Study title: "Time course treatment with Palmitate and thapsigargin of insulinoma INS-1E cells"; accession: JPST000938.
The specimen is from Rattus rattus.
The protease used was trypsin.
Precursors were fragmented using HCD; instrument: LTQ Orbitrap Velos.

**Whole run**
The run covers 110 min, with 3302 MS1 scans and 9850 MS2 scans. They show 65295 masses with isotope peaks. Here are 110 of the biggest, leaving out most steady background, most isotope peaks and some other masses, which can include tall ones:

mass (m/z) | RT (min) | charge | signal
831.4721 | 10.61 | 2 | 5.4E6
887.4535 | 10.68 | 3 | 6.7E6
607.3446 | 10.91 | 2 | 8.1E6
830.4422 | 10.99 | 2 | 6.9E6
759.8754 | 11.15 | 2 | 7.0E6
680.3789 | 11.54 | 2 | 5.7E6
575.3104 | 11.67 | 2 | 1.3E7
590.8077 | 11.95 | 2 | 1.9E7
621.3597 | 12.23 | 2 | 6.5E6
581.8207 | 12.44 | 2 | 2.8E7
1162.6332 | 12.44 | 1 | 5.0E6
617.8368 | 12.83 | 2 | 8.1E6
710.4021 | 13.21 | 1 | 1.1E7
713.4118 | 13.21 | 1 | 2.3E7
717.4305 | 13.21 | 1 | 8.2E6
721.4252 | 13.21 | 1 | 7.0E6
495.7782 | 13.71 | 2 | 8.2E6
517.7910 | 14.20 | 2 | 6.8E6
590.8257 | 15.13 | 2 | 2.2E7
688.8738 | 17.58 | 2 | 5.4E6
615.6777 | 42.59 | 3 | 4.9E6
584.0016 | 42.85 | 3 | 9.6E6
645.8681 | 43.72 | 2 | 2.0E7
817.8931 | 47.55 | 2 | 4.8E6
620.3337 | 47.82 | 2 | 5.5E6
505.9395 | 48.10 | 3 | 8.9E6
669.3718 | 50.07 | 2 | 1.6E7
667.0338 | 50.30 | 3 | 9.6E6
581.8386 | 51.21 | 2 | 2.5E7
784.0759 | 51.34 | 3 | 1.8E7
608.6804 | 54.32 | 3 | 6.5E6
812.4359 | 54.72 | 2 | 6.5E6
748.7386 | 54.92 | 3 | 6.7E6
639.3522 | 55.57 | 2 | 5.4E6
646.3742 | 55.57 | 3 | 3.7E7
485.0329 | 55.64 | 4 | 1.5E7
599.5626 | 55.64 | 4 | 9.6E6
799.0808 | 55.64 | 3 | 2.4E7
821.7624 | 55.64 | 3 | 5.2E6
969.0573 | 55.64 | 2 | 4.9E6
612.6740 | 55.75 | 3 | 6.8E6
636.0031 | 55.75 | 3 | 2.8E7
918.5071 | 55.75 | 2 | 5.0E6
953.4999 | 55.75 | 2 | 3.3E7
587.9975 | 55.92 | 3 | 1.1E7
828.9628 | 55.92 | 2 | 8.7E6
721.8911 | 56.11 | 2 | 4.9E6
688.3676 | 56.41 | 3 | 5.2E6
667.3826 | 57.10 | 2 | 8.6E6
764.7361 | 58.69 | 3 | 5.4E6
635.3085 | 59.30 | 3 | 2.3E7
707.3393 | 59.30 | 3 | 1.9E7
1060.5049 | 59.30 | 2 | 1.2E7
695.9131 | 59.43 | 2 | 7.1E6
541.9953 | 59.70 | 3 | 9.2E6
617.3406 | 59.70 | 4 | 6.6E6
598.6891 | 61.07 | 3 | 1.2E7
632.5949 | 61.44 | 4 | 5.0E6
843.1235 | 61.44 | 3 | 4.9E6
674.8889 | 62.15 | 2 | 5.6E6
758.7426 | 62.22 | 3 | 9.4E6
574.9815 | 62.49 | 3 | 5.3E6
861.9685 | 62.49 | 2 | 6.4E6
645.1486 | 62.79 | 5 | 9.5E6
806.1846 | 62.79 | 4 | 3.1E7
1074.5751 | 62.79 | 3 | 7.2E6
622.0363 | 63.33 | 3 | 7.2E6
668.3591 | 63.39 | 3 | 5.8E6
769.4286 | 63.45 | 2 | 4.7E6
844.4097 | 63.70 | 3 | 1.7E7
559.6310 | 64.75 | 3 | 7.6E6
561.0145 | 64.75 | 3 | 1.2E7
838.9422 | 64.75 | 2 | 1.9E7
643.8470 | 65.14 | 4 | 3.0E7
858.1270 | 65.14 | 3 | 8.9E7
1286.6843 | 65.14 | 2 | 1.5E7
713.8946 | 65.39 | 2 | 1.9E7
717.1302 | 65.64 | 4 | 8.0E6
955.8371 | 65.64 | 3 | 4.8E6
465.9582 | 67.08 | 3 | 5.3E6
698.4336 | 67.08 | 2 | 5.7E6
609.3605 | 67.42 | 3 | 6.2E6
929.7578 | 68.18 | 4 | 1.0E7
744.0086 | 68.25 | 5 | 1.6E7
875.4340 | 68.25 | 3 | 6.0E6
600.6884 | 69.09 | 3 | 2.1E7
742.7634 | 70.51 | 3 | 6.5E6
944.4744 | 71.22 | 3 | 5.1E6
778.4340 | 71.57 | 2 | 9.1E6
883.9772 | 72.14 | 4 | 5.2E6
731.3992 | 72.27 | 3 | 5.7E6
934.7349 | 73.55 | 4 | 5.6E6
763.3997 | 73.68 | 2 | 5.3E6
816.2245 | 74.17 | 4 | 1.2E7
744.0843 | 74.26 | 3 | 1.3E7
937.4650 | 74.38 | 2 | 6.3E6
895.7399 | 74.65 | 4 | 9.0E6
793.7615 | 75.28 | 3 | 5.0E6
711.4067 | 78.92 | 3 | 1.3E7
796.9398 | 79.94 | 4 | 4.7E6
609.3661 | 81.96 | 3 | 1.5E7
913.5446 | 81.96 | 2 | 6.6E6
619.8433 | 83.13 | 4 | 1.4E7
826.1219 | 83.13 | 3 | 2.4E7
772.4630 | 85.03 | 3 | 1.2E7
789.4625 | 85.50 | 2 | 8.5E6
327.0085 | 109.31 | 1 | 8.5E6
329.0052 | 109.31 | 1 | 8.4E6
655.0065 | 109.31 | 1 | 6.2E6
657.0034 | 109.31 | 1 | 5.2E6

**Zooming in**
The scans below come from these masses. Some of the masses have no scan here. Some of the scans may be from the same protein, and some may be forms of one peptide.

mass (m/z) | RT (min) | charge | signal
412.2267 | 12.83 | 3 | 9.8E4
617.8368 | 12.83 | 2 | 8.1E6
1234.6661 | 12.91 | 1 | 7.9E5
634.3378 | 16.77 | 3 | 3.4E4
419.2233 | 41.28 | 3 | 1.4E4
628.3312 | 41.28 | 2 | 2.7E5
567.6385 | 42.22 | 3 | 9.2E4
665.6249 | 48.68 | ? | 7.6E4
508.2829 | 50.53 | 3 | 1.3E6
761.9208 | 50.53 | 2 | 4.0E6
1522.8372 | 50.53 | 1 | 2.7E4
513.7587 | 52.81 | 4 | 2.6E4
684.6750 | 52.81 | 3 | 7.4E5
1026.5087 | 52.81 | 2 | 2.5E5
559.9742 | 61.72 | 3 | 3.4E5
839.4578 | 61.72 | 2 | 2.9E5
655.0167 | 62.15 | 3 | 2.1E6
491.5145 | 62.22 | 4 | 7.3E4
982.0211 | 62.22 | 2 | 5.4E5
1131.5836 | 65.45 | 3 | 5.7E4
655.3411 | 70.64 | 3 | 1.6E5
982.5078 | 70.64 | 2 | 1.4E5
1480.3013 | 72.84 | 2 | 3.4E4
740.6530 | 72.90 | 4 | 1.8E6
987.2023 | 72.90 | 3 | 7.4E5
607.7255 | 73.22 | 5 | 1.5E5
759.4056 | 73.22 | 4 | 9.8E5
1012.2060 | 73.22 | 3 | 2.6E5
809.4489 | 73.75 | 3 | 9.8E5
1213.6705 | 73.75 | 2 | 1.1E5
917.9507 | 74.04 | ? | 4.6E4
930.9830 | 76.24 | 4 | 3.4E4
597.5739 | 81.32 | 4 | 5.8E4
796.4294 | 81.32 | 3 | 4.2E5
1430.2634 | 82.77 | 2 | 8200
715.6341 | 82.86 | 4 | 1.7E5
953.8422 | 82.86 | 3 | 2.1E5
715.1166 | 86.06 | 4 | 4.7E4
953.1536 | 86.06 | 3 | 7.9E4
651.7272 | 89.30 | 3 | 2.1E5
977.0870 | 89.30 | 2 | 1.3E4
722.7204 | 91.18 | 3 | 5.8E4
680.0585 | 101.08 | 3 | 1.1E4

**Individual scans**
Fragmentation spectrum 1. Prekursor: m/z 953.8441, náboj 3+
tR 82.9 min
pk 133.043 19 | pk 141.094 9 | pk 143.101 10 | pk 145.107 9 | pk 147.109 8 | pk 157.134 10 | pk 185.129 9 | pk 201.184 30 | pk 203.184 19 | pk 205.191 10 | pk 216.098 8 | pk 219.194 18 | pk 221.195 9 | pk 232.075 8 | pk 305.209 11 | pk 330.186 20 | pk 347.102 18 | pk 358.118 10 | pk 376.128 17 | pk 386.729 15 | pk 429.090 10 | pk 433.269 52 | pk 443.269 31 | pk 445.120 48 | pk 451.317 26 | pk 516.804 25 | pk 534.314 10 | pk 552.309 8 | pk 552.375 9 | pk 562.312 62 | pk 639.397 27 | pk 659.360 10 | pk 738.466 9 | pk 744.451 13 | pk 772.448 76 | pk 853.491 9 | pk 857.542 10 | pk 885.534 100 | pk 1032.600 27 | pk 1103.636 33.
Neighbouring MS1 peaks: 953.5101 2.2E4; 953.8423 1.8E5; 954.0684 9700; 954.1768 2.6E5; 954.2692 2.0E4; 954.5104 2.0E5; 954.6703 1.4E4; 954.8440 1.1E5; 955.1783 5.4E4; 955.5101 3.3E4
Peak identities: y1 +K(itraq8) at 451.317 | y3 +ST at 639.397 | y4 +V at 738.466 | y5 +D at 853.491 | b1 +(itraq8)-Q at 433.269 | b2 +E at 562.312 | b3 +P at 659.360 | b4 +L at 772.448 | b5 +L at 885.534 | b6 +F at 1032.600 | b7 +A at 1103.636 | a2 at 534.314 | a4 at 744.451 | a5 at 857.542 | AL-CO internal at 157.134 | AL internal at 185.129 | SQ internal at 216.098 | C(cam)A internal at 232.075 | C(cam)AD internal at 347.102 | C(cam)SQ-H2O internal at 358.118 | C(cam)SQ internal at 376.128 | C(cam) immonium at 133.043 | cleaved tag at 305.209
Possible identities:
- (itraq8)-QEPLLFALAIC(cam)SQC(cam)ADVSTK(itraq8) [confident, 99%]

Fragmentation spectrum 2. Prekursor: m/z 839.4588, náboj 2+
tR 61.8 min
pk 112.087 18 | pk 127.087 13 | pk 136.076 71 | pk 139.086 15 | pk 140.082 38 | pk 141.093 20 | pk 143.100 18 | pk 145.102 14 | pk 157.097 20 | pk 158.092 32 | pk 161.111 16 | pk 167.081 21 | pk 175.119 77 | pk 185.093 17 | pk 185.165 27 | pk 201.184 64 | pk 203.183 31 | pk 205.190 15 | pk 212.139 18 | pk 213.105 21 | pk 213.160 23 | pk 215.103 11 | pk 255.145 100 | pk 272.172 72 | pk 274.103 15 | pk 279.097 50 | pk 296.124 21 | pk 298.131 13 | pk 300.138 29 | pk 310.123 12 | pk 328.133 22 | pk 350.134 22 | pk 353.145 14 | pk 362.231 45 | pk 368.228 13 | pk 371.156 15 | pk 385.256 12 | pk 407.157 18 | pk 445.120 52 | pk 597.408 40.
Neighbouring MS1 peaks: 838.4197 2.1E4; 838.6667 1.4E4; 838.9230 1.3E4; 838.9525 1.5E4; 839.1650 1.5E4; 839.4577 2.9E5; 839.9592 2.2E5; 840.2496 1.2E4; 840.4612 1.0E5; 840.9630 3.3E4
Peak identities: y1 +R at 175.119 | y2 +P at 272.172 | y3 +L at 385.256 | y5 +VI at 597.408 | b1 +(itraq8)-G at 362.231 | y1-NH3 at 158.092 | y2-NH3 at 255.145 | y3-NH3 at 368.228 | SEG internal at 274.103 | AYD internal at 350.134 | PSEG internal at 371.156 | GAYD internal at 407.157 | R-NH3 immonium at 112.087 | Y immonium at 136.076
Possible identities:
- (itraq8)-GPSEGAYDVILPR [fairly confident, 90%]

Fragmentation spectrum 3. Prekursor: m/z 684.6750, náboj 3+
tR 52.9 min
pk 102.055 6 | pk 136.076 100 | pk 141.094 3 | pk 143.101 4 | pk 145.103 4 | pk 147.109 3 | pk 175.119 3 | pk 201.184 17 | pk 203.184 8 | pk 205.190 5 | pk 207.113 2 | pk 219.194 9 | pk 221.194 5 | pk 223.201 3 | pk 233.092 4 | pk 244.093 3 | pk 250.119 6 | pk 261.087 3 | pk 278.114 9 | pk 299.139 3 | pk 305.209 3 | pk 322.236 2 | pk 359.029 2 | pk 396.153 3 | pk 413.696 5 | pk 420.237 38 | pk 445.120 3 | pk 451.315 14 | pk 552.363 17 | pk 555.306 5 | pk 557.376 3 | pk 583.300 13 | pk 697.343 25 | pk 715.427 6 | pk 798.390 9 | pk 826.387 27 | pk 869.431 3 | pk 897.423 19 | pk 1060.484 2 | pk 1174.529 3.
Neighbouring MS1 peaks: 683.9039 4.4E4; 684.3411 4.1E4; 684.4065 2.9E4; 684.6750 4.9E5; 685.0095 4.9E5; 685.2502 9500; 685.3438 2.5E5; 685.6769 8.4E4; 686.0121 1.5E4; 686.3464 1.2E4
Peak identities: y1 +K(itraq8) at 451.315 | y2 +T at 552.363 | y3 +Y at 715.427 | b1 +(itraq8)-D at 420.237 | b2 +Y at 583.300 | b3 +N at 697.343 | b4 +E at 826.387 | b5 +A at 897.423 | b6 +Y at 1060.484 | b7 +N at 1174.529 | a2 at 555.306 | a4 at 798.390 | a5 at 869.431 | NE internal at 244.093 | YN-CO internal at 250.119 | YN internal at 278.114 | E immonium at 102.055 | Y immonium at 136.076 | cleaved tag at 305.209
Possible identities:
- (itraq8)-DYNEAYNYYTK(itraq8) [confident, 99%]

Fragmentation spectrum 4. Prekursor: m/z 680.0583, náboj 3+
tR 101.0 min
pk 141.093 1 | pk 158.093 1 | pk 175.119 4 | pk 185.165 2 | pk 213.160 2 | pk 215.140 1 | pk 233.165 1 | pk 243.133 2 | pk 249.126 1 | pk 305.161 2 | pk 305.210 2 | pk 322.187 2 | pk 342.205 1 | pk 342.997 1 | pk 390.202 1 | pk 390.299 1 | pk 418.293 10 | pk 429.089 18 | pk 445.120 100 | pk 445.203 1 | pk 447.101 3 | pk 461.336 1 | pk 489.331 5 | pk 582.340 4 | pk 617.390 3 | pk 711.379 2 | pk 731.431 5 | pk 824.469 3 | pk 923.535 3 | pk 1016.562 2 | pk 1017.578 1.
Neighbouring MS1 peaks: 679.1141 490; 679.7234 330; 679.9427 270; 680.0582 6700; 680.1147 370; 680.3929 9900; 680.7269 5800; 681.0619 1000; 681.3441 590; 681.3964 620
Peak identities: y1 +R at 175.119 | y2 +F at 322.187 | y4 +FL at 582.340 | y5 +E at 711.379 | y6 +I at 824.469 | y7 +V at 923.535 | b1 +(itraq8)-L at 418.293 | b2 +A at 489.331 | b3 +Q at 617.390 | b4 +N at 731.431 | b7 +LDG at 1016.562 | y1-NH3 at 158.093 | y2-NH3 at 305.161 | a1 at 390.299 | a2 at 461.336 | VIE internal at 342.205 | IEF internal at 390.202 | cleaved tag at 305.210 | b7+i at 1017.578
Possible identities:
- (itraq8)-LAQNLDGVVIEFLFR [confident, 99%]

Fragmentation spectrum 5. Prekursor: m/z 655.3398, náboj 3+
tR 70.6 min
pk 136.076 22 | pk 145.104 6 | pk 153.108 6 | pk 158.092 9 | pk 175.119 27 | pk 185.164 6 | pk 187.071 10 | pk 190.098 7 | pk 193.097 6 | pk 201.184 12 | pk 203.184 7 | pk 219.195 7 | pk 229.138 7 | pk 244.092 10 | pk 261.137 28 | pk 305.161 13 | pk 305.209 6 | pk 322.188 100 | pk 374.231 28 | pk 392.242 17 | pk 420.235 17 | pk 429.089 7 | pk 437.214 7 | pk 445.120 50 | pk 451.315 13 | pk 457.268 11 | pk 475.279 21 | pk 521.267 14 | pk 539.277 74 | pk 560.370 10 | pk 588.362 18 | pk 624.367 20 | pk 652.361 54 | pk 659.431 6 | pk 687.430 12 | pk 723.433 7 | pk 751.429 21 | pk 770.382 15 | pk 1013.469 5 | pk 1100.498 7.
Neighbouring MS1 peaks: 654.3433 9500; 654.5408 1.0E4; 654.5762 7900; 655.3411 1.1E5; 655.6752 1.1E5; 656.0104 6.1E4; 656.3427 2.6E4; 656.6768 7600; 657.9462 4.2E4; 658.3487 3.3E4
Peak identities: y1 +R at 175.119 | y2 +F at 322.188 | y3 +D at 437.214 | y6 +GYI at 770.382 | y9 +GGE at 1013.469 | y10 +S at 1100.498 | b1 +(itraq8)-S at 392.242 | b2 +M(ox) at 539.277 | b3 +L at 652.361 | b4 +V at 751.429 | y1-NH3 at 158.092 | y2-NH3 at 305.161 | b2-CH4SO at 475.279 | b2-H2O at 521.267 | b3-CH4SO at 588.362 | b4-CH4SO at 687.430 | a3 at 624.367 | a4 at 723.433 | GE internal at 187.071 | GGE internal at 244.092 | Y immonium at 136.076 | cleaved tag at 305.209
Possible identities:
- (itraq8)-SM(ox)LVISGGEGYIDFR [confident, 99%]

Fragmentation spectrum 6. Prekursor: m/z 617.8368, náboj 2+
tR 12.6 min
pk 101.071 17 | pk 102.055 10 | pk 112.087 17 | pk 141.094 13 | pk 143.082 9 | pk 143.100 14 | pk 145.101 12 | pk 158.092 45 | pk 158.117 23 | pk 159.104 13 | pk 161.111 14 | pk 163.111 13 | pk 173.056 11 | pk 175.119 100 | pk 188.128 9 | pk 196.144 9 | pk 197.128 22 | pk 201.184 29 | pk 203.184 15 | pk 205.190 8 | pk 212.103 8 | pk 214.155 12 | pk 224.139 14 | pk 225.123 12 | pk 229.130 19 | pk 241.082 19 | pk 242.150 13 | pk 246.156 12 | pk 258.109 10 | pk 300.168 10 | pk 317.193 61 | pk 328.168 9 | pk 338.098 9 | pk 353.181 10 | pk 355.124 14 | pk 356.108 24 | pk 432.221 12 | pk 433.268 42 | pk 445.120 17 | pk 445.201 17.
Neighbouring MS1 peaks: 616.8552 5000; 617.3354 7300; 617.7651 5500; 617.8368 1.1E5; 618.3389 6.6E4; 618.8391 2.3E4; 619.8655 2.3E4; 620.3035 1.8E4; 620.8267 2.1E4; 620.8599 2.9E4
Peak identities: y1 +R at 175.119 | y2 +A at 246.156 | y3 +A at 317.193 | y4 +D at 432.221 | b1 +(itraq8)-Q at 433.268 | y1-NH3 at 158.092 | y2-NH3 at 229.130 | y3-NH3 at 300.168 | AA internal at 143.082 | LQ-CO internal at 214.155 | LQ internal at 242.150 | QE internal at 258.109 | Q immonium at 101.071 | E immonium at 102.055 | R-NH3 immonium at 112.087
Possible identities:
- (itraq8)-QLQEDAAR [confident, 99%]

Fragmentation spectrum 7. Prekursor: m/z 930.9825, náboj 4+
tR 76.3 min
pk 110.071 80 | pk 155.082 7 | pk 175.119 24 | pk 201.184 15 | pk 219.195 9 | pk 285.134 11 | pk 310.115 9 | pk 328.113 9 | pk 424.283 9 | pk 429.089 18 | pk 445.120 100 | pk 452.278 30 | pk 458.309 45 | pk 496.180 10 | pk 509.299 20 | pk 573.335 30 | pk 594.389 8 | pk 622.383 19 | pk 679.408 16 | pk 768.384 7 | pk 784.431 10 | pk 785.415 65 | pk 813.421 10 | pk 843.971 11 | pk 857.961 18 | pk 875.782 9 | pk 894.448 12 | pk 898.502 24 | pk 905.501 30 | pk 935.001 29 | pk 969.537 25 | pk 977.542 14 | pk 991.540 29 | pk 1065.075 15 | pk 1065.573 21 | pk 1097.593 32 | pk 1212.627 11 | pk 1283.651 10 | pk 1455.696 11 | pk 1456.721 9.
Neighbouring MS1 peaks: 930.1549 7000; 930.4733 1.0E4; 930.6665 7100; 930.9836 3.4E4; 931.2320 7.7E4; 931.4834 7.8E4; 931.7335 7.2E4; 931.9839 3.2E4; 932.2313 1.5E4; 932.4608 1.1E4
Peak identities: y1 +R at 175.119 | y4 +VAL at 458.309 | y5 +D at 573.335 | y7 +PD at 785.415 | y8 +L at 898.502 | y9 +A at 969.537 | y11 +GA at 1097.593 | y12 +D at 1212.627 | y13 +A at 1283.651 | y15 +GD at 1455.696 | b1 +(itraq8)-F at 452.278 | b2 +G at 509.299 | b3 +L at 622.383 | b4 +G at 679.408 | b6 +PE at 905.501 | b12²⁺ at 784.431 | b13²⁺ +F at 857.961 | b15²⁺ +PG at 935.001 | b16²⁺ +L at 991.540 | b17²⁺ +F at 1065.075 | b20³⁺ +HGD at 813.421 | b23³⁺ +ADG at 894.448 | y7-NH3 at 768.384 | a1 at 424.283 | a3 at 594.389 | GP internal at 155.082 | FH internal at 285.134 | HGD internal at 310.115 | PDD internal at 328.113 | H immonium at 110.071 | b17²⁺+i at 1065.573 | y15+i at 1456.721
Possible identities:
- (itraq8)-FGLGPEPPRQPSFPGLFHGDADGAALPDDVALR [confident, 99%]

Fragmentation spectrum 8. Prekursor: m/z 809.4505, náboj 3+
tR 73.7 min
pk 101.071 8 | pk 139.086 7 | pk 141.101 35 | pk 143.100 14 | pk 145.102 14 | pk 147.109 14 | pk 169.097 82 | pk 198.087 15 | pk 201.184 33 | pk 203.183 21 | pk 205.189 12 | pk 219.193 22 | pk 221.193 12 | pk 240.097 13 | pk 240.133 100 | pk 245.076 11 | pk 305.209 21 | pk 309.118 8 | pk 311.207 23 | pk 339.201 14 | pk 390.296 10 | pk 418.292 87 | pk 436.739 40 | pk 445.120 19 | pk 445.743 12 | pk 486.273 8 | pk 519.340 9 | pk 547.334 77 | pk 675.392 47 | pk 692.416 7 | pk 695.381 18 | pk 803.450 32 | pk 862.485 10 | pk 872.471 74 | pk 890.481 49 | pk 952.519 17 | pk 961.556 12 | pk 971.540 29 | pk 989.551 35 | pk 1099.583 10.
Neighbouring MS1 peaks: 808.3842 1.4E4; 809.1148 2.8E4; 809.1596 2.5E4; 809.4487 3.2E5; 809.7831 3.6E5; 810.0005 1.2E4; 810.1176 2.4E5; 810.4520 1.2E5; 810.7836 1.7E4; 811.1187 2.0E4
Peak identities: y3 +K(itraq8)ED at 695.381 | y6 +GSL at 952.519 | y7 +F at 1099.583 | b1 +(itraq8)-L at 418.292 | b2 +E at 547.334 | b3 +Q at 675.392 | b4 +Q at 803.450 | b5 +S at 890.481 | b6 +V at 989.551 | y2-H2O at 245.076 | b5-H2O at 872.471 | b6-H2O at 971.540 | a1 at 390.296 | a2 at 519.340 | a5 at 862.485 | a6 at 961.556 | PA-CO internal at 141.101 | PA internal at 169.097 | PAA internal at 240.133 | VPAA internal at 339.201 | PAAVF internal at 486.273 | Q immonium at 101.071 | cleaved tag at 305.209
Possible identities:
- (itraq8)-LEQQSVPAAVFGSLK(itraq8)ED [confident, 99%]

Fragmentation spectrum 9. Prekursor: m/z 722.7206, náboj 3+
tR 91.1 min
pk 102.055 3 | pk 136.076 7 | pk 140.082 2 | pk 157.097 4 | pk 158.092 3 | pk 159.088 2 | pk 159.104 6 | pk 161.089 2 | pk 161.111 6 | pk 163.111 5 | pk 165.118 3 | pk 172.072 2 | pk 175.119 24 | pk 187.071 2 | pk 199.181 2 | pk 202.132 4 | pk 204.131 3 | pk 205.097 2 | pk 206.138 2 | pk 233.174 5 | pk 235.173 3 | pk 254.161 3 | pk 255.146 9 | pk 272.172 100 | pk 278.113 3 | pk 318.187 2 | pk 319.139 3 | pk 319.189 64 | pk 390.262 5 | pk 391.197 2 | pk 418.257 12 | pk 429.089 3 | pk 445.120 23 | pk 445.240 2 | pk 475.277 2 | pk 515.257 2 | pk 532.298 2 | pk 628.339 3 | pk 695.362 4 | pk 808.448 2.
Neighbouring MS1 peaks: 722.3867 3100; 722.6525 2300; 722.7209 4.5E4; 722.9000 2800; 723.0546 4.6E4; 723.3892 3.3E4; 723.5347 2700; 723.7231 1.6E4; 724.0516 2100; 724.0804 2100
Peak identities: no ion series assigned
Possible identities: unassigned

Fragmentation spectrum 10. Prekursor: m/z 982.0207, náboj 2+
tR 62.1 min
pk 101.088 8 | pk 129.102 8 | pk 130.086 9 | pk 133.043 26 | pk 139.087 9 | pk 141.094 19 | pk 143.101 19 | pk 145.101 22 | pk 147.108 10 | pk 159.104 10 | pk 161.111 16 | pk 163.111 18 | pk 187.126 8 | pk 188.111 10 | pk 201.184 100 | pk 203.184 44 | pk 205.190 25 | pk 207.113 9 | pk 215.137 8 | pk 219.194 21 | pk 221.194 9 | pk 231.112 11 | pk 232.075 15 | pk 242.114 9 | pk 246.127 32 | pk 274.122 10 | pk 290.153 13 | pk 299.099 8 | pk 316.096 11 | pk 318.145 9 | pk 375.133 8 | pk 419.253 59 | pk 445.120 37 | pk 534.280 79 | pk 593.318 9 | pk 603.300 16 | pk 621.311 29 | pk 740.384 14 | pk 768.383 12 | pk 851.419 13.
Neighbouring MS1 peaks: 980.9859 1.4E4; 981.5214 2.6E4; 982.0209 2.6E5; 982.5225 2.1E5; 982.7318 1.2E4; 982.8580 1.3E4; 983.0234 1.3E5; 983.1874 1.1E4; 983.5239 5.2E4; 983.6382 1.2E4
Peak identities: b1 +(itraq8)-N at 419.253 | b2 +D at 534.280 | b3 +S at 621.311 | b4 +F at 768.383 | b3-H2O at 603.300 | b5-H2O at 851.419 | a3 at 593.318 | a4 at 740.384 | C(cam) immonium at 133.043
Possible identities:
- (itraq8)-NDSFTAC(cam)IELGK(itraq8) [fairly confident, 90%]

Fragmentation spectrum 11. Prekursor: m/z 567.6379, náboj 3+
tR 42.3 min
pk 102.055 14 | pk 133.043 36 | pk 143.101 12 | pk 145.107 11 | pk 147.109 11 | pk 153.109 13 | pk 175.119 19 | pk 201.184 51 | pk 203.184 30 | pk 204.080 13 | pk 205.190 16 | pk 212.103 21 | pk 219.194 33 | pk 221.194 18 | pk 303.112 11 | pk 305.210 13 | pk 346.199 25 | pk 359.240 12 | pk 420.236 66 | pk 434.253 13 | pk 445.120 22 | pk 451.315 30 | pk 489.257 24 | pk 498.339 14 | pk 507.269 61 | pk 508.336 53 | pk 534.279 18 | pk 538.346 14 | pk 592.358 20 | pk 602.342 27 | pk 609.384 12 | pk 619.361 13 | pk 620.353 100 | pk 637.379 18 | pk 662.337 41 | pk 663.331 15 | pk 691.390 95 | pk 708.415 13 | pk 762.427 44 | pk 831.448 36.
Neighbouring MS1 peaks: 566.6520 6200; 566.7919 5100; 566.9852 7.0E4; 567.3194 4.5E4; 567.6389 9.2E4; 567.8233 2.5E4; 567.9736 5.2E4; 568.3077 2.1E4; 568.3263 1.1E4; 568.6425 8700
Peak identities: y1 +K(itraq8) at 451.315 | y2 +G at 508.336 | y3 +E at 637.379 | y4 +A at 708.415 | b1 +(itraq8)-D at 420.236 | b2 +S at 507.269 | b3 +L at 620.353 | b4 +A at 691.390 | b5 +A at 762.427 | y3-H2O at 619.361 | y4-NH3²⁺ at 346.199 | b2-H2O at 489.257 | b3-H2O at 602.342 | a3 at 592.358 | AAC(cam) internal at 303.112 | E immonium at 102.055 | C(cam) immonium at 133.043 | cleaved tag at 305.210
Possible identities:
- (itraq8)-DSLAAC(cam)AAEGK(itraq8) [confident, 99%]

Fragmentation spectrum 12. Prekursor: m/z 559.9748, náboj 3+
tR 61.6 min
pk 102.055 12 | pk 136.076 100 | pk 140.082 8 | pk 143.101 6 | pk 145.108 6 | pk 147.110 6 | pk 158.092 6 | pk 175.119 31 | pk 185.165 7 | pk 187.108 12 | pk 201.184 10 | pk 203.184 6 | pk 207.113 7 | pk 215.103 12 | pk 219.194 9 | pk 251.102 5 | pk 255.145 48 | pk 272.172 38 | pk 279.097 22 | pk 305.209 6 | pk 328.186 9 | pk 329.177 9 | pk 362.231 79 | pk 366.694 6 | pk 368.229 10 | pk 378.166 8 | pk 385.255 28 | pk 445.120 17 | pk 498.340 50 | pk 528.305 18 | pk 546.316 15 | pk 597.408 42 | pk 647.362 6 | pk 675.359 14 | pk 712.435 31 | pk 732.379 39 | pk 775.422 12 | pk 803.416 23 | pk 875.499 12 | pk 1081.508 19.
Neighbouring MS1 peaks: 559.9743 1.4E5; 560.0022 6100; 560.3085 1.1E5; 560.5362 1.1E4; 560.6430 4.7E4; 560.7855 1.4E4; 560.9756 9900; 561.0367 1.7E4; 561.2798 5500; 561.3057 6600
The same neutral mass as scan 2, in a different charge state and at about the same time. Recurring here: scan 2's b1, y1, y2, y3 and y5.
Peak identities: y1 +R at 175.119 | y2 +P at 272.172 | y3 +L at 385.255 | y4 +I at 498.340 | y5 +V at 597.408 | y6 +D at 712.435 | y7 +Y at 875.499 | b1 +(itraq8)-G at 362.231 | b3 +PS at 546.316 | b4 +E at 675.359 | b5 +G at 732.379 | b6 +A at 803.416 | b8 +YD at 1081.508 | y1-NH3 at 158.092 | y2-NH3 at 255.145 | y3-NH3 at 368.229 | b3-H2O at 528.305 | a4 at 647.362 | a6 at 775.422 | DV-CO internal at 187.108 | DV internal at 215.103 | YD-CO internal at 251.102 | YD internal at 279.097 | DVI internal at 328.186 | YDV internal at 378.166 | E immonium at 102.055 | Y immonium at 136.076 | cleaved tag at 305.209
Possible identities:
- (itraq8)-GPSEGAYDVILPR [confident, 99%]

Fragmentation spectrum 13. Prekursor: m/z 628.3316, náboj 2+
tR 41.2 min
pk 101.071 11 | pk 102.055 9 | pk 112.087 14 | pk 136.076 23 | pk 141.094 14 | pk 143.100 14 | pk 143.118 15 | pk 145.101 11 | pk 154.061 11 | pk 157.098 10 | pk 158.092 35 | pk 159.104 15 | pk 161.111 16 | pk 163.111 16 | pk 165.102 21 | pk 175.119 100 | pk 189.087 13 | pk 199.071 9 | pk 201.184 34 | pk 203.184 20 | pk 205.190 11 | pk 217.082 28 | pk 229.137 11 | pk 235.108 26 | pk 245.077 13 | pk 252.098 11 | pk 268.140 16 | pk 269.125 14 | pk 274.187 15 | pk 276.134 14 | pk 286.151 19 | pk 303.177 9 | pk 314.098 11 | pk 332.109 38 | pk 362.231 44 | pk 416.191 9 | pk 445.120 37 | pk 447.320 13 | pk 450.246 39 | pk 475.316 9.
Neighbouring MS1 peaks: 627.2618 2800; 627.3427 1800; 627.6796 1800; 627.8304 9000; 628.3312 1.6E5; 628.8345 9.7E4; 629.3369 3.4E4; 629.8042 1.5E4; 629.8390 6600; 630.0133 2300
Peak identities: y1 +R at 175.119 | y2 +Q at 303.177 | y3 +F at 450.246 | b1 +(itraq8)-G at 362.231 | b2 +L at 475.316 | y1-NH3 at 158.092 | y2-NH3 at 286.151 | a2 at 447.320 | SED-H2O internal at 314.098 | SED internal at 332.109 | Q immonium at 101.071 | E immonium at 102.055 | R-NH3 immonium at 112.087
Possible identities:
- (itraq8)-GLSEDFQR [confident, 99%]

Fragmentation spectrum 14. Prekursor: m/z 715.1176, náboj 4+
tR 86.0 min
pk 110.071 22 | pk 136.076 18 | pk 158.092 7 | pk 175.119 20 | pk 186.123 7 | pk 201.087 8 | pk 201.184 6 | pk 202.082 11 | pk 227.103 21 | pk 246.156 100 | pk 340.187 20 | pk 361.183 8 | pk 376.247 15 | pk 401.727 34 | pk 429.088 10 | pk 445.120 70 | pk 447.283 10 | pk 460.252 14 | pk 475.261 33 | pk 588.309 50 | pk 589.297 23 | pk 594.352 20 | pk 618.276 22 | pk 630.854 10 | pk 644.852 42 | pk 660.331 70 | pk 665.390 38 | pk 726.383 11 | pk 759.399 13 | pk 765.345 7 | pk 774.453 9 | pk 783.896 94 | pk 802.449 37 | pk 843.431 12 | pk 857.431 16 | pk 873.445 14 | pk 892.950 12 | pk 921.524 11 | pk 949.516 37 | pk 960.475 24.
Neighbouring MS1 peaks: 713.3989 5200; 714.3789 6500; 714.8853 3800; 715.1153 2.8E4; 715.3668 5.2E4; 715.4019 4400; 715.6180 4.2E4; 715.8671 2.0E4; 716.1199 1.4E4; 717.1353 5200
Peak identities: y1 +R at 175.119 | y2 +A at 246.156 | y3 +D at 361.183 | y4 +V at 460.252 | y5 +E at 589.297 | y6 +A at 660.331 | y7 +V at 759.399 | y8 +N at 873.445 | y9 +S at 960.475 | b1 +(itraq8)-A at 376.247 | b2 +A at 447.283 | b3 +F at 594.352 | b4 +A at 665.390 | b5 +H at 802.449 | b5²⁺ at 401.727 | b6 +F at 949.516 | b6²⁺ at 475.261 | b8²⁺ +PE at 588.309 | b9²⁺ +L at 644.852 | b10²⁺ +Y at 726.383 | b11²⁺ +D at 783.896 | b12²⁺ +F at 857.431 | b13²⁺ +A at 892.950 | y1-NH3 at 158.092 | a5 at 774.453 | a6 at 921.524 | AE internal at 201.087 | SN internal at 202.082 | PE internal at 227.103 | PEL internal at 340.187 | PELYD internal at 618.276 | PELYDF internal at 765.345 | H immonium at 110.071 | Y immonium at 136.076
Possible identities:
- (itraq8)-AAFAHFPELYDFALSNVAEVDAR [confident, 99%]

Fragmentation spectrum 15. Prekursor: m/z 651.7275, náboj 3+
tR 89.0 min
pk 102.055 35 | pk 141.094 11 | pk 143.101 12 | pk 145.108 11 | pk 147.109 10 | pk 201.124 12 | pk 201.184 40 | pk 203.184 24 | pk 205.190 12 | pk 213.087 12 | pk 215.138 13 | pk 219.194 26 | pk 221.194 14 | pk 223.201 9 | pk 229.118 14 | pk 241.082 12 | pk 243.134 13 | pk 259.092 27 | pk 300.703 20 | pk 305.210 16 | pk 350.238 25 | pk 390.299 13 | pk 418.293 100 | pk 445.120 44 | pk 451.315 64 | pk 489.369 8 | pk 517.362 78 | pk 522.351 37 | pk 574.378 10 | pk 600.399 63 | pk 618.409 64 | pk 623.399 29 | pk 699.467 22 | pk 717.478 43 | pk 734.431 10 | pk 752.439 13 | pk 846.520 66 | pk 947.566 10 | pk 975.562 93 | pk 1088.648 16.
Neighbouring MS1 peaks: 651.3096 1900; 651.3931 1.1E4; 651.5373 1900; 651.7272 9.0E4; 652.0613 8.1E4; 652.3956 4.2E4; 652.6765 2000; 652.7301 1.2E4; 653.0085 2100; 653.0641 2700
Peak identities: y1 +K(itraq8) at 451.315 | y2 +A at 522.351 | y3 +T at 623.399 | y4 +E at 752.439 | b1 +(itraq8)-L at 418.293 | b2 +V at 517.362 | b3 +T at 618.409 | b4 +V at 717.478 | b5 +E at 846.520 | b6 +E at 975.562 | b7 +L at 1088.648 | y4-H2O at 734.431 | b3-H2O at 600.399 | b4-H2O at 699.467 | a1 at 390.299 | a2 at 489.369 | a6 at 947.566 | VT internal at 201.124 | EL-CO internal at 215.138 | VE internal at 229.118 | EE-H2O internal at 241.082 | EL internal at 243.134 | EE internal at 259.092 | E immonium at 102.055 | cleaved tag at 305.210
Possible identities:
- (itraq8)-LVTVEELLETAK(itraq8) [confident, 99%]

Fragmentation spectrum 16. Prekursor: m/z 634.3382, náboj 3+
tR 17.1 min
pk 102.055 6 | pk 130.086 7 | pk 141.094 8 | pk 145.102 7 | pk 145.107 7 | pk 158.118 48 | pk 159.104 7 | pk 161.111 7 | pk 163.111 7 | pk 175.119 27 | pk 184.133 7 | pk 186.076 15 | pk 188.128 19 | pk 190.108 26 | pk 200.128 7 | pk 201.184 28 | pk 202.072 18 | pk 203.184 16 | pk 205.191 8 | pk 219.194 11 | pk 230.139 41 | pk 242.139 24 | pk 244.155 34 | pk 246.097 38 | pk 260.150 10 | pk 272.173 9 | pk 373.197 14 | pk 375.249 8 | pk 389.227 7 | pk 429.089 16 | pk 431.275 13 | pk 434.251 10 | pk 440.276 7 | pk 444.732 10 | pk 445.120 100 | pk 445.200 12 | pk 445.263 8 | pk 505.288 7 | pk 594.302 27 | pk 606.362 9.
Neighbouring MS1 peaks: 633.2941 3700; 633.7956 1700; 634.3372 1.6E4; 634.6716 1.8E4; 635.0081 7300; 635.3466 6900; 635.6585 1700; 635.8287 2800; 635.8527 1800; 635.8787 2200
Peak identities: y1 +R at 175.119 | b3 +(itraq8)-SSD at 594.302 | E immonium at 102.055
Possible identities:
- (itraq8)-SSDLAEEEK(itraq8)ER [tentative, 60%]

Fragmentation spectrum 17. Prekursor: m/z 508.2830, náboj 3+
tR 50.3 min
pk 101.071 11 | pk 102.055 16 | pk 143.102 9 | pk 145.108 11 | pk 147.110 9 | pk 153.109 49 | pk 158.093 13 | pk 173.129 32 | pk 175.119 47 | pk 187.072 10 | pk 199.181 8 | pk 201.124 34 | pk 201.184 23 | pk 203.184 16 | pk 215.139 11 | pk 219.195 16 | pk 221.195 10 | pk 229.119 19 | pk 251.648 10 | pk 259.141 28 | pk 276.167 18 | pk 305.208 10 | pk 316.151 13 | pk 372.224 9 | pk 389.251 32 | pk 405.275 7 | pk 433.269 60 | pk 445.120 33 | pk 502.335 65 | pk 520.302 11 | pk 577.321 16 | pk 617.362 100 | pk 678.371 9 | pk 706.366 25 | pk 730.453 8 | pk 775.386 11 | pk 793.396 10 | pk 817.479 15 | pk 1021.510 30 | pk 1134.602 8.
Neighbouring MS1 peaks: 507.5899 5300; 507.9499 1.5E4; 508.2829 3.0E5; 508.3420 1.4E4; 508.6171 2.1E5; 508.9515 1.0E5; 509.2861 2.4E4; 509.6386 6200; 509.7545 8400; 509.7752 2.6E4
Peak identities: y1 +R at 175.119 | y2 +T at 276.167 | y3 +I at 389.251 | y4 +I at 502.335 | y5 +D at 617.362 | y6 +I at 730.453 | y7 +S at 817.479 | b1 +(itraq8)-Q at 433.269 | b2 +S at 520.302 | b3 +G at 577.321 | b4 +E at 706.366 | b5 +S at 793.396 | b7 +ID at 1021.510 | b8 +I at 1134.602 | y1-NH3 at 158.093 | y2-NH3 at 259.141 | y3-NH3 at 372.224 | b5-H2O at 775.386 | a1 at 405.275 | a4 at 678.371 | SI-CO internal at 173.129 | GE internal at 187.072 | SI internal at 201.124 | IT internal at 215.139 | ID internal at 229.119 | SID internal at 316.151 | Q immonium at 101.071 | E immonium at 102.055 | cleaved tag at 305.208
Possible identities:
- (itraq8)-QSGESIDIITR [confident, 99%]

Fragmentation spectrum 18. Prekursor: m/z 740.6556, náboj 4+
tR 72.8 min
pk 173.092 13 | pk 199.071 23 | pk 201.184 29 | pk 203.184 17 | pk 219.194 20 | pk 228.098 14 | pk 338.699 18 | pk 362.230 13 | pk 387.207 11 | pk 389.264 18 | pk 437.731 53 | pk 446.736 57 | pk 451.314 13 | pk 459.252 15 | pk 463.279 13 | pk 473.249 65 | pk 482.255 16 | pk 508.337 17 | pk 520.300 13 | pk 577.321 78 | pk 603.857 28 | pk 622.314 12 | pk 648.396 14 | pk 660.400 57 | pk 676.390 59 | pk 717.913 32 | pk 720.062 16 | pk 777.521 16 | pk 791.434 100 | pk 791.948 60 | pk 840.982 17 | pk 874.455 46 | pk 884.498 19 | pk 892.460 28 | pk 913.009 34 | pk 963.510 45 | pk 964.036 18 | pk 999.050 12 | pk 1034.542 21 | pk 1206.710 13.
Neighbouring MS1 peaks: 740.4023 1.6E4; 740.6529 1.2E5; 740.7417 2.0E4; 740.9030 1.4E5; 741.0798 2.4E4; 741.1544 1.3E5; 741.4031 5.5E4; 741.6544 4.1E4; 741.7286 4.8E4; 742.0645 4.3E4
Peak identities: y1 +K(itraq8) at 451.314 | y2 +G at 508.337 | y4 +RL at 777.521 | y4²⁺ at 389.264 | y8 at 1206.710 | y8²⁺ at 603.857 | y9²⁺ +I at 660.400 | y10²⁺ +D at 717.913 | y12²⁺ +VF at 840.982 | y13²⁺ +S at 884.498 | y14²⁺ +G at 913.009 | y16²⁺ +AT at 999.050 | b1 +(itraq8)-G at 362.230 | b2 +T at 463.279 | b3 +G at 520.300 | b4 +G at 577.321 | b5 +V at 676.390 | b7 +DT at 892.460 | b8 +A at 963.510 | b9 +A at 1034.542 | b7-H2O at 874.455 | a5 at 648.396 | TA internal at 173.092
Possible identities:
- (itraq8)-GTGGVDTAATGSVFDISNLDRLGK(itraq8) [confident, 99%]

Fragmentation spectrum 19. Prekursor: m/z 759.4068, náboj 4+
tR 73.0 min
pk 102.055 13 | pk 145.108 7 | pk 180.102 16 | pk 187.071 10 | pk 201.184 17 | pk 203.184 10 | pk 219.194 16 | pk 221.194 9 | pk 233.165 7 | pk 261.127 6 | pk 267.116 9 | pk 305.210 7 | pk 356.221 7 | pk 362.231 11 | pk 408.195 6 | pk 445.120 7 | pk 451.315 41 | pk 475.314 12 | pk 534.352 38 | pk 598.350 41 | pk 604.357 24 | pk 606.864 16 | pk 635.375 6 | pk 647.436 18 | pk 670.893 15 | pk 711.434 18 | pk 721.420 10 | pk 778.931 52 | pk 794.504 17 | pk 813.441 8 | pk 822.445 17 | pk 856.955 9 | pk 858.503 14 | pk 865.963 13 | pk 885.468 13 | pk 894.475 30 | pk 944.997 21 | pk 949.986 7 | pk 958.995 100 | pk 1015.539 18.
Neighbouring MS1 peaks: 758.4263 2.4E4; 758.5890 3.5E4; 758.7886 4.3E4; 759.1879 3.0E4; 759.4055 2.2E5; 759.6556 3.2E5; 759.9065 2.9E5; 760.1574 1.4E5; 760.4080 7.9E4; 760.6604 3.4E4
Peak identities: y1 +K(itraq8) at 451.315 | y2 +M(ox) at 598.350 | y3 +L at 711.434 | y3²⁺ at 356.221 | y4 +F at 858.503 | b1 +(itraq8)-G at 362.231 | b2 +L at 475.314 | b3 +E at 604.357 | b8²⁺ at 606.864 | b9²⁺ +G at 635.375 | b10²⁺ +A at 670.893 | b11²⁺ +T at 721.420 | b12²⁺ +D at 778.931 | b13²⁺ +S at 822.445 | b14²⁺ +S at 865.963 | b15²⁺ +G at 894.475 | b16²⁺ +E at 958.995 | b17²⁺ +L at 1015.539 | y2-CH4SO at 534.352 | y3-CH4SO at 647.436 | y4-CH4SO at 794.504 | b13-H2O²⁺ at 813.441 | b14-H2O²⁺ at 856.955 | b15-H2O²⁺ at 885.468 | b16-H2O²⁺ at 949.986 | GE internal at 187.071 | LM(ox) internal at 261.127 | LM(ox)F internal at 408.195 | E immonium at 102.055 | cleaved tag at 305.210
Possible identities:
- (itraq8)-GLEPERIIGATDSSGELM(ox)FLM(ox)K(itraq8) [confident, 99%]

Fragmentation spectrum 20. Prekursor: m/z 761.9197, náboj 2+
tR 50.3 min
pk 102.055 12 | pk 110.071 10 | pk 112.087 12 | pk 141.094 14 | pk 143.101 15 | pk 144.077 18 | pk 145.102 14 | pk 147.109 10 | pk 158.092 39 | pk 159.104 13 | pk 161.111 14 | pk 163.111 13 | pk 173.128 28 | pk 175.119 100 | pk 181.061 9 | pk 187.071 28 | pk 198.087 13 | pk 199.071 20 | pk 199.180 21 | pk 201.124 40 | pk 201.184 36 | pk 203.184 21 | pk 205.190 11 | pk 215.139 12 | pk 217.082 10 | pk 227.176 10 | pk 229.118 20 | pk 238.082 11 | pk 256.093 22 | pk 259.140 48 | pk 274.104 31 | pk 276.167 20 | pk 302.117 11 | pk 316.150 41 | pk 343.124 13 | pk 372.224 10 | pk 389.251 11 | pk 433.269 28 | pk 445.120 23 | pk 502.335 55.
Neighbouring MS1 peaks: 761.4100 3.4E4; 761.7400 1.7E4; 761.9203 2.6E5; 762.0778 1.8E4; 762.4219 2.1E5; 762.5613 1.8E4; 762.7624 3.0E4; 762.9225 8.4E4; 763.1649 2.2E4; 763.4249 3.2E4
The same neutral mass as scan 17, at another charge and at about the same time. Recurring here: that scan's b1, y1, y2, y3 and y4.
Peak identities: y1 +R at 175.119 | y2 +T at 276.167 | y3 +I at 389.251 | y4 +I at 502.335 | b1 +(itraq8)-Q at 433.269 | y1-NH3 at 158.092 | y2-NH3 at 259.140 | y3-NH3 at 372.224 | SGE-H2O internal at 256.093 | SGE internal at 274.104 | SID internal at 316.150 | E immonium at 102.055 | R-NH3 immonium at 112.087
Possible identities:
- (itraq8)-QSGESIDIITR [confident, 99%]

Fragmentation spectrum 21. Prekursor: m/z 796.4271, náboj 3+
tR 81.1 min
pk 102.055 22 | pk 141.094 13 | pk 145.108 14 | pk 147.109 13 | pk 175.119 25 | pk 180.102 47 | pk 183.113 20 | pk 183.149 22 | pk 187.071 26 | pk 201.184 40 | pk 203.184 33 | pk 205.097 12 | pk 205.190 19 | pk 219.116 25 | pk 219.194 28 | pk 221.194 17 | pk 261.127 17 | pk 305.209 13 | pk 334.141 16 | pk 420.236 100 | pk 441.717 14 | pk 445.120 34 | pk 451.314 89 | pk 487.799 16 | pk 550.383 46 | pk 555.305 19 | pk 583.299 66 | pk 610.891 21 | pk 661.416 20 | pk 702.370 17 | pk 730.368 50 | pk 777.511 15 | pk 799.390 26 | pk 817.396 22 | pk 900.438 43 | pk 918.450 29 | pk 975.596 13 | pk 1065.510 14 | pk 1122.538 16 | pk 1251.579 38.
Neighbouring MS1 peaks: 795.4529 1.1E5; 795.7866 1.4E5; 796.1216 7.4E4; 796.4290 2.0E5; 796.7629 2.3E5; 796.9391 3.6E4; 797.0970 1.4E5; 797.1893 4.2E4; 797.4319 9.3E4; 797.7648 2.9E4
Peak identities: y1 +K(itraq8) at 451.314 | y2 +V at 550.383 | y4 +VQ at 777.511 | b1 +(itraq8)-D at 420.236 | b2 +Y at 583.299 | b3 +F at 730.368 | b4 +S at 817.396 | b5 +T at 918.450 | b6 +F at 1065.510 | b7 +G at 1122.538 | b8 +E at 1251.579 | y3-NH3 at 661.416 | b4-H2O at 799.390 | b5-H2O at 900.438 | a2 at 555.305 | a3 at 702.370 | GE internal at 187.071 | FG internal at 205.097 | LM(ox) internal at 261.127 | FGE internal at 334.141 | E immonium at 102.055 | cleaved tag at 305.209
Possible identities:
- (itraq8)-DYFSTFGEVLM(ox)VQVK(itraq8) [confident, 99%]

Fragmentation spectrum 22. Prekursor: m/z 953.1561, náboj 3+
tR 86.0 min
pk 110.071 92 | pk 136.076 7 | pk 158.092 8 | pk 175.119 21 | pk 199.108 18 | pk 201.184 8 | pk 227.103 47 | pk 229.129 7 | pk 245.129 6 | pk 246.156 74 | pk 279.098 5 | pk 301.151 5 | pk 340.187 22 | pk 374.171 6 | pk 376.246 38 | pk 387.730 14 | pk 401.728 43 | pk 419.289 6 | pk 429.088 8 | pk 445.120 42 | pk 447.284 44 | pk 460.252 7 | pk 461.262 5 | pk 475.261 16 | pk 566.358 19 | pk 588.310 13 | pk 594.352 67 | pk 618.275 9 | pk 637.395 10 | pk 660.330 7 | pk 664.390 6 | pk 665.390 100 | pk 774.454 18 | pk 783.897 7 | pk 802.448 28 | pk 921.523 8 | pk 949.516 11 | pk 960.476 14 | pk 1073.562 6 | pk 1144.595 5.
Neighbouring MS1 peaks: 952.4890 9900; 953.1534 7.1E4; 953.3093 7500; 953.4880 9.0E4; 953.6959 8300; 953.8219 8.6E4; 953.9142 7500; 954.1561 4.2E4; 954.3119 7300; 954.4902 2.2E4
Same neutral mass as scan 14, in a different charge state and at about the same time. Shared peaks include that scan's b6²⁺, b8²⁺, b11²⁺, y1, y2, y4, y6 and y9.
Peak identities: y1 +R at 175.119 | y2 +A at 246.156 | y4 +VD at 460.252 | y6 +AE at 660.330 | y9 +SNV at 960.476 | y10 +L at 1073.562 | y11 +A at 1144.595 | b1 +(itraq8)-A at 376.246 | b2 +A at 447.284 | b3 +F at 594.352 | b4 +A at 665.390 | b5 +H at 802.448 | b5²⁺ at 401.728 | b6 +F at 949.516 | b6²⁺ at 475.261 | b8²⁺ +PE at 588.310 | b11²⁺ +LYD at 783.897 | y1-NH3 at 158.092 | y2-NH3 at 229.129 | a2 at 419.289 | a3 at 566.358 | a4 at 637.395 | a5 at 774.454 | a6 at 921.523 | PE-CO internal at 199.108 | PE internal at 227.103 | FP internal at 245.129 | YD internal at 279.098 | SNV internal at 301.151 | PEL internal at 340.187 | FPE internal at 374.171 | PELYD internal at 618.275 | H immonium at 110.071 | Y immonium at 136.076
Possible identities:
- (itraq8)-AAFAHFPELYDFALSNVAEVDAR [confident, 99%]

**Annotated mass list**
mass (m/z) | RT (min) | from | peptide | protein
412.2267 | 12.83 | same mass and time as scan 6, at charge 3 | (itraq8)-QLQEDAAR | Sptbn1
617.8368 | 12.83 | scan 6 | (itraq8)-QLQEDAAR | Sptbn1
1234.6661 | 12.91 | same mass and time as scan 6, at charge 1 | (itraq8)-QLQEDAAR | Sptbn1
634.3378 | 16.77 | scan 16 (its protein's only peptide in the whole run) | (itraq8)-SSDLAEEEK(itraq8)ER (uncertain) | Mphosph8, if the peptide is right (rests on one peptide)
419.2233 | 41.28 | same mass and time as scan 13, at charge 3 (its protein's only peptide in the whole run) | (itraq8)-GLSEDFQR | Ncdn (rests on one peptide)
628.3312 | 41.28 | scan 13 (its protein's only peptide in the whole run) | (itraq8)-GLSEDFQR | Ncdn (rests on one peptide)
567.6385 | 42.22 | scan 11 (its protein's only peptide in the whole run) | (itraq8)-DSLAAC(cam)AAEGK(itraq8) | Klhl7 (rests on one peptide)
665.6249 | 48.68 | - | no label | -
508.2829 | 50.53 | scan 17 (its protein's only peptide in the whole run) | (itraq8)-QSGESIDIITR | Ddb1 (rests on one peptide)
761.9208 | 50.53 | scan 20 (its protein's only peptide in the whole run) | (itraq8)-QSGESIDIITR | Ddb1 (rests on one peptide)
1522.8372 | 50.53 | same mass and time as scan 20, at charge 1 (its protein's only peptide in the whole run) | (itraq8)-QSGESIDIITR | Ddb1 (rests on one peptide)
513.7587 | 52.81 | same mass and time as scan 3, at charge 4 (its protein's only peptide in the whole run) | (itraq8)-DYNEAYNYYTK(itraq8) | Dnajc7 (rests on one peptide)
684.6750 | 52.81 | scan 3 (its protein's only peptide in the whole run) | (itraq8)-DYNEAYNYYTK(itraq8) | Dnajc7 (rests on one peptide)
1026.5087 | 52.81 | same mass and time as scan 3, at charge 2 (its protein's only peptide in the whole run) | (itraq8)-DYNEAYNYYTK(itraq8) | Dnajc7 (rests on one peptide)
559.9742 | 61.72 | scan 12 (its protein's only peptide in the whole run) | (itraq8)-GPSEGAYDVILPR | Gprc5c (rests on one peptide)
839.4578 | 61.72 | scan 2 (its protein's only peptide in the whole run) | (itraq8)-GPSEGAYDVILPR | Gprc5c (rests on one peptide)
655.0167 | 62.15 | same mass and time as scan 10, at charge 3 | (itraq8)-NDSFTAC(cam)IELGK(itraq8) | Sptbn1
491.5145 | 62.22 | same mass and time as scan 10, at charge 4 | (itraq8)-NDSFTAC(cam)IELGK(itraq8) | Sptbn1
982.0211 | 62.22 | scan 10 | (itraq8)-NDSFTAC(cam)IELGK(itraq8) | Sptbn1
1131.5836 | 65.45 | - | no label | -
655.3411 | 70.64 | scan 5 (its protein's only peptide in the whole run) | (itraq8)-SM(ox)LVISGGEGYIDFR | Spag9 (rests on one peptide)
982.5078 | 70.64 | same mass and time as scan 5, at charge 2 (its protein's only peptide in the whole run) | (itraq8)-SM(ox)LVISGGEGYIDFR | Spag9 (rests on one peptide)
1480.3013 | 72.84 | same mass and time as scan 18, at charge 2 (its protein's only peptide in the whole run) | (itraq8)-GTGGVDTAATGSVFDISNLDRLGK(itraq8) | Ckmt1 (rests on one peptide)
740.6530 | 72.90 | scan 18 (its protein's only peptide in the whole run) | (itraq8)-GTGGVDTAATGSVFDISNLDRLGK(itraq8) | Ckmt1 (rests on one peptide)
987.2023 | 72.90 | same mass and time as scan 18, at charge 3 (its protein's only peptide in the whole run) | (itraq8)-GTGGVDTAATGSVFDISNLDRLGK(itraq8) | Ckmt1 (rests on one peptide)
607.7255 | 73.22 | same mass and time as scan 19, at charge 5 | (itraq8)-GLEPERIIGATDSSGELM(ox)FLM(ox)K(itraq8) | Cbx1
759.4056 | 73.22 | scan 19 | (itraq8)-GLEPERIIGATDSSGELM(ox)FLM(ox)K(itraq8) | Cbx1
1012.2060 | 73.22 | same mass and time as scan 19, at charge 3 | (itraq8)-GLEPERIIGATDSSGELM(ox)FLM(ox)K(itraq8) | Cbx1
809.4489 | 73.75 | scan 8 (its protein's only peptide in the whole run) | (itraq8)-LEQQSVPAAVFGSLK(itraq8)ED | Xab2 (rests on one peptide)
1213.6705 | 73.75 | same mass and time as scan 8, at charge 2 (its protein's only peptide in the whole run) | (itraq8)-LEQQSVPAAVFGSLK(itraq8)ED | Xab2 (rests on one peptide)
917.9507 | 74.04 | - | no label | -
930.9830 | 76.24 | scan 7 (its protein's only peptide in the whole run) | (itraq8)-FGLGPEPPRQPSFPGLFHGDADGAALPDDVALR | Nudt19 (rests on one peptide)
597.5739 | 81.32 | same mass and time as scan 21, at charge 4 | (itraq8)-DYFSTFGEVLM(ox)VQVK(itraq8) | Tardbp
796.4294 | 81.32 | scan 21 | (itraq8)-DYFSTFGEVLM(ox)VQVK(itraq8) | Tardbp
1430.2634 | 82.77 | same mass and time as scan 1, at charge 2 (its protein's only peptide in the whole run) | (itraq8)-QEPLLFALAIC(cam)SQC(cam)ADVSTK(itraq8) | Ro60 (rests on one peptide)
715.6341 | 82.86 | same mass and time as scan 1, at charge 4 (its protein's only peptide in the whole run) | (itraq8)-QEPLLFALAIC(cam)SQC(cam)ADVSTK(itraq8) | Ro60 (rests on one peptide)
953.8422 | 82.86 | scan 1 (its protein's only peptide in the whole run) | (itraq8)-QEPLLFALAIC(cam)SQC(cam)ADVSTK(itraq8) | Ro60 (rests on one peptide)
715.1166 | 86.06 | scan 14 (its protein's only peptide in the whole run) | (itraq8)-AAFAHFPELYDFALSNVAEVDAR | Aqr (rests on one peptide)
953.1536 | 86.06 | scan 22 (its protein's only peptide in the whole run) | (itraq8)-AAFAHFPELYDFALSNVAEVDAR | Aqr (rests on one peptide)
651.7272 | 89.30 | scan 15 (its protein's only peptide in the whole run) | (itraq8)-LVTVEELLETAK(itraq8) | Tcp11l1 (rests on one peptide)
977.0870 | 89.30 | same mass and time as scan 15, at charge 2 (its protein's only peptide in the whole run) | (itraq8)-LVTVEELLETAK(itraq8) | Tcp11l1 (rests on one peptide)
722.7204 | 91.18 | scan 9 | no label | -
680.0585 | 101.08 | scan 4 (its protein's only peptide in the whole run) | (itraq8)-LAQNLDGVVIEFLFR | Efr3b (rests on one peptide)

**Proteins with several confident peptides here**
- Scans 6 and 10: 2 peptides of Spectrin beta chain (Sptbn1, A6JQC5, Rattus norvegicus). These scans cover residues 1862-1869 and 1964-1975 of its 2363 residues.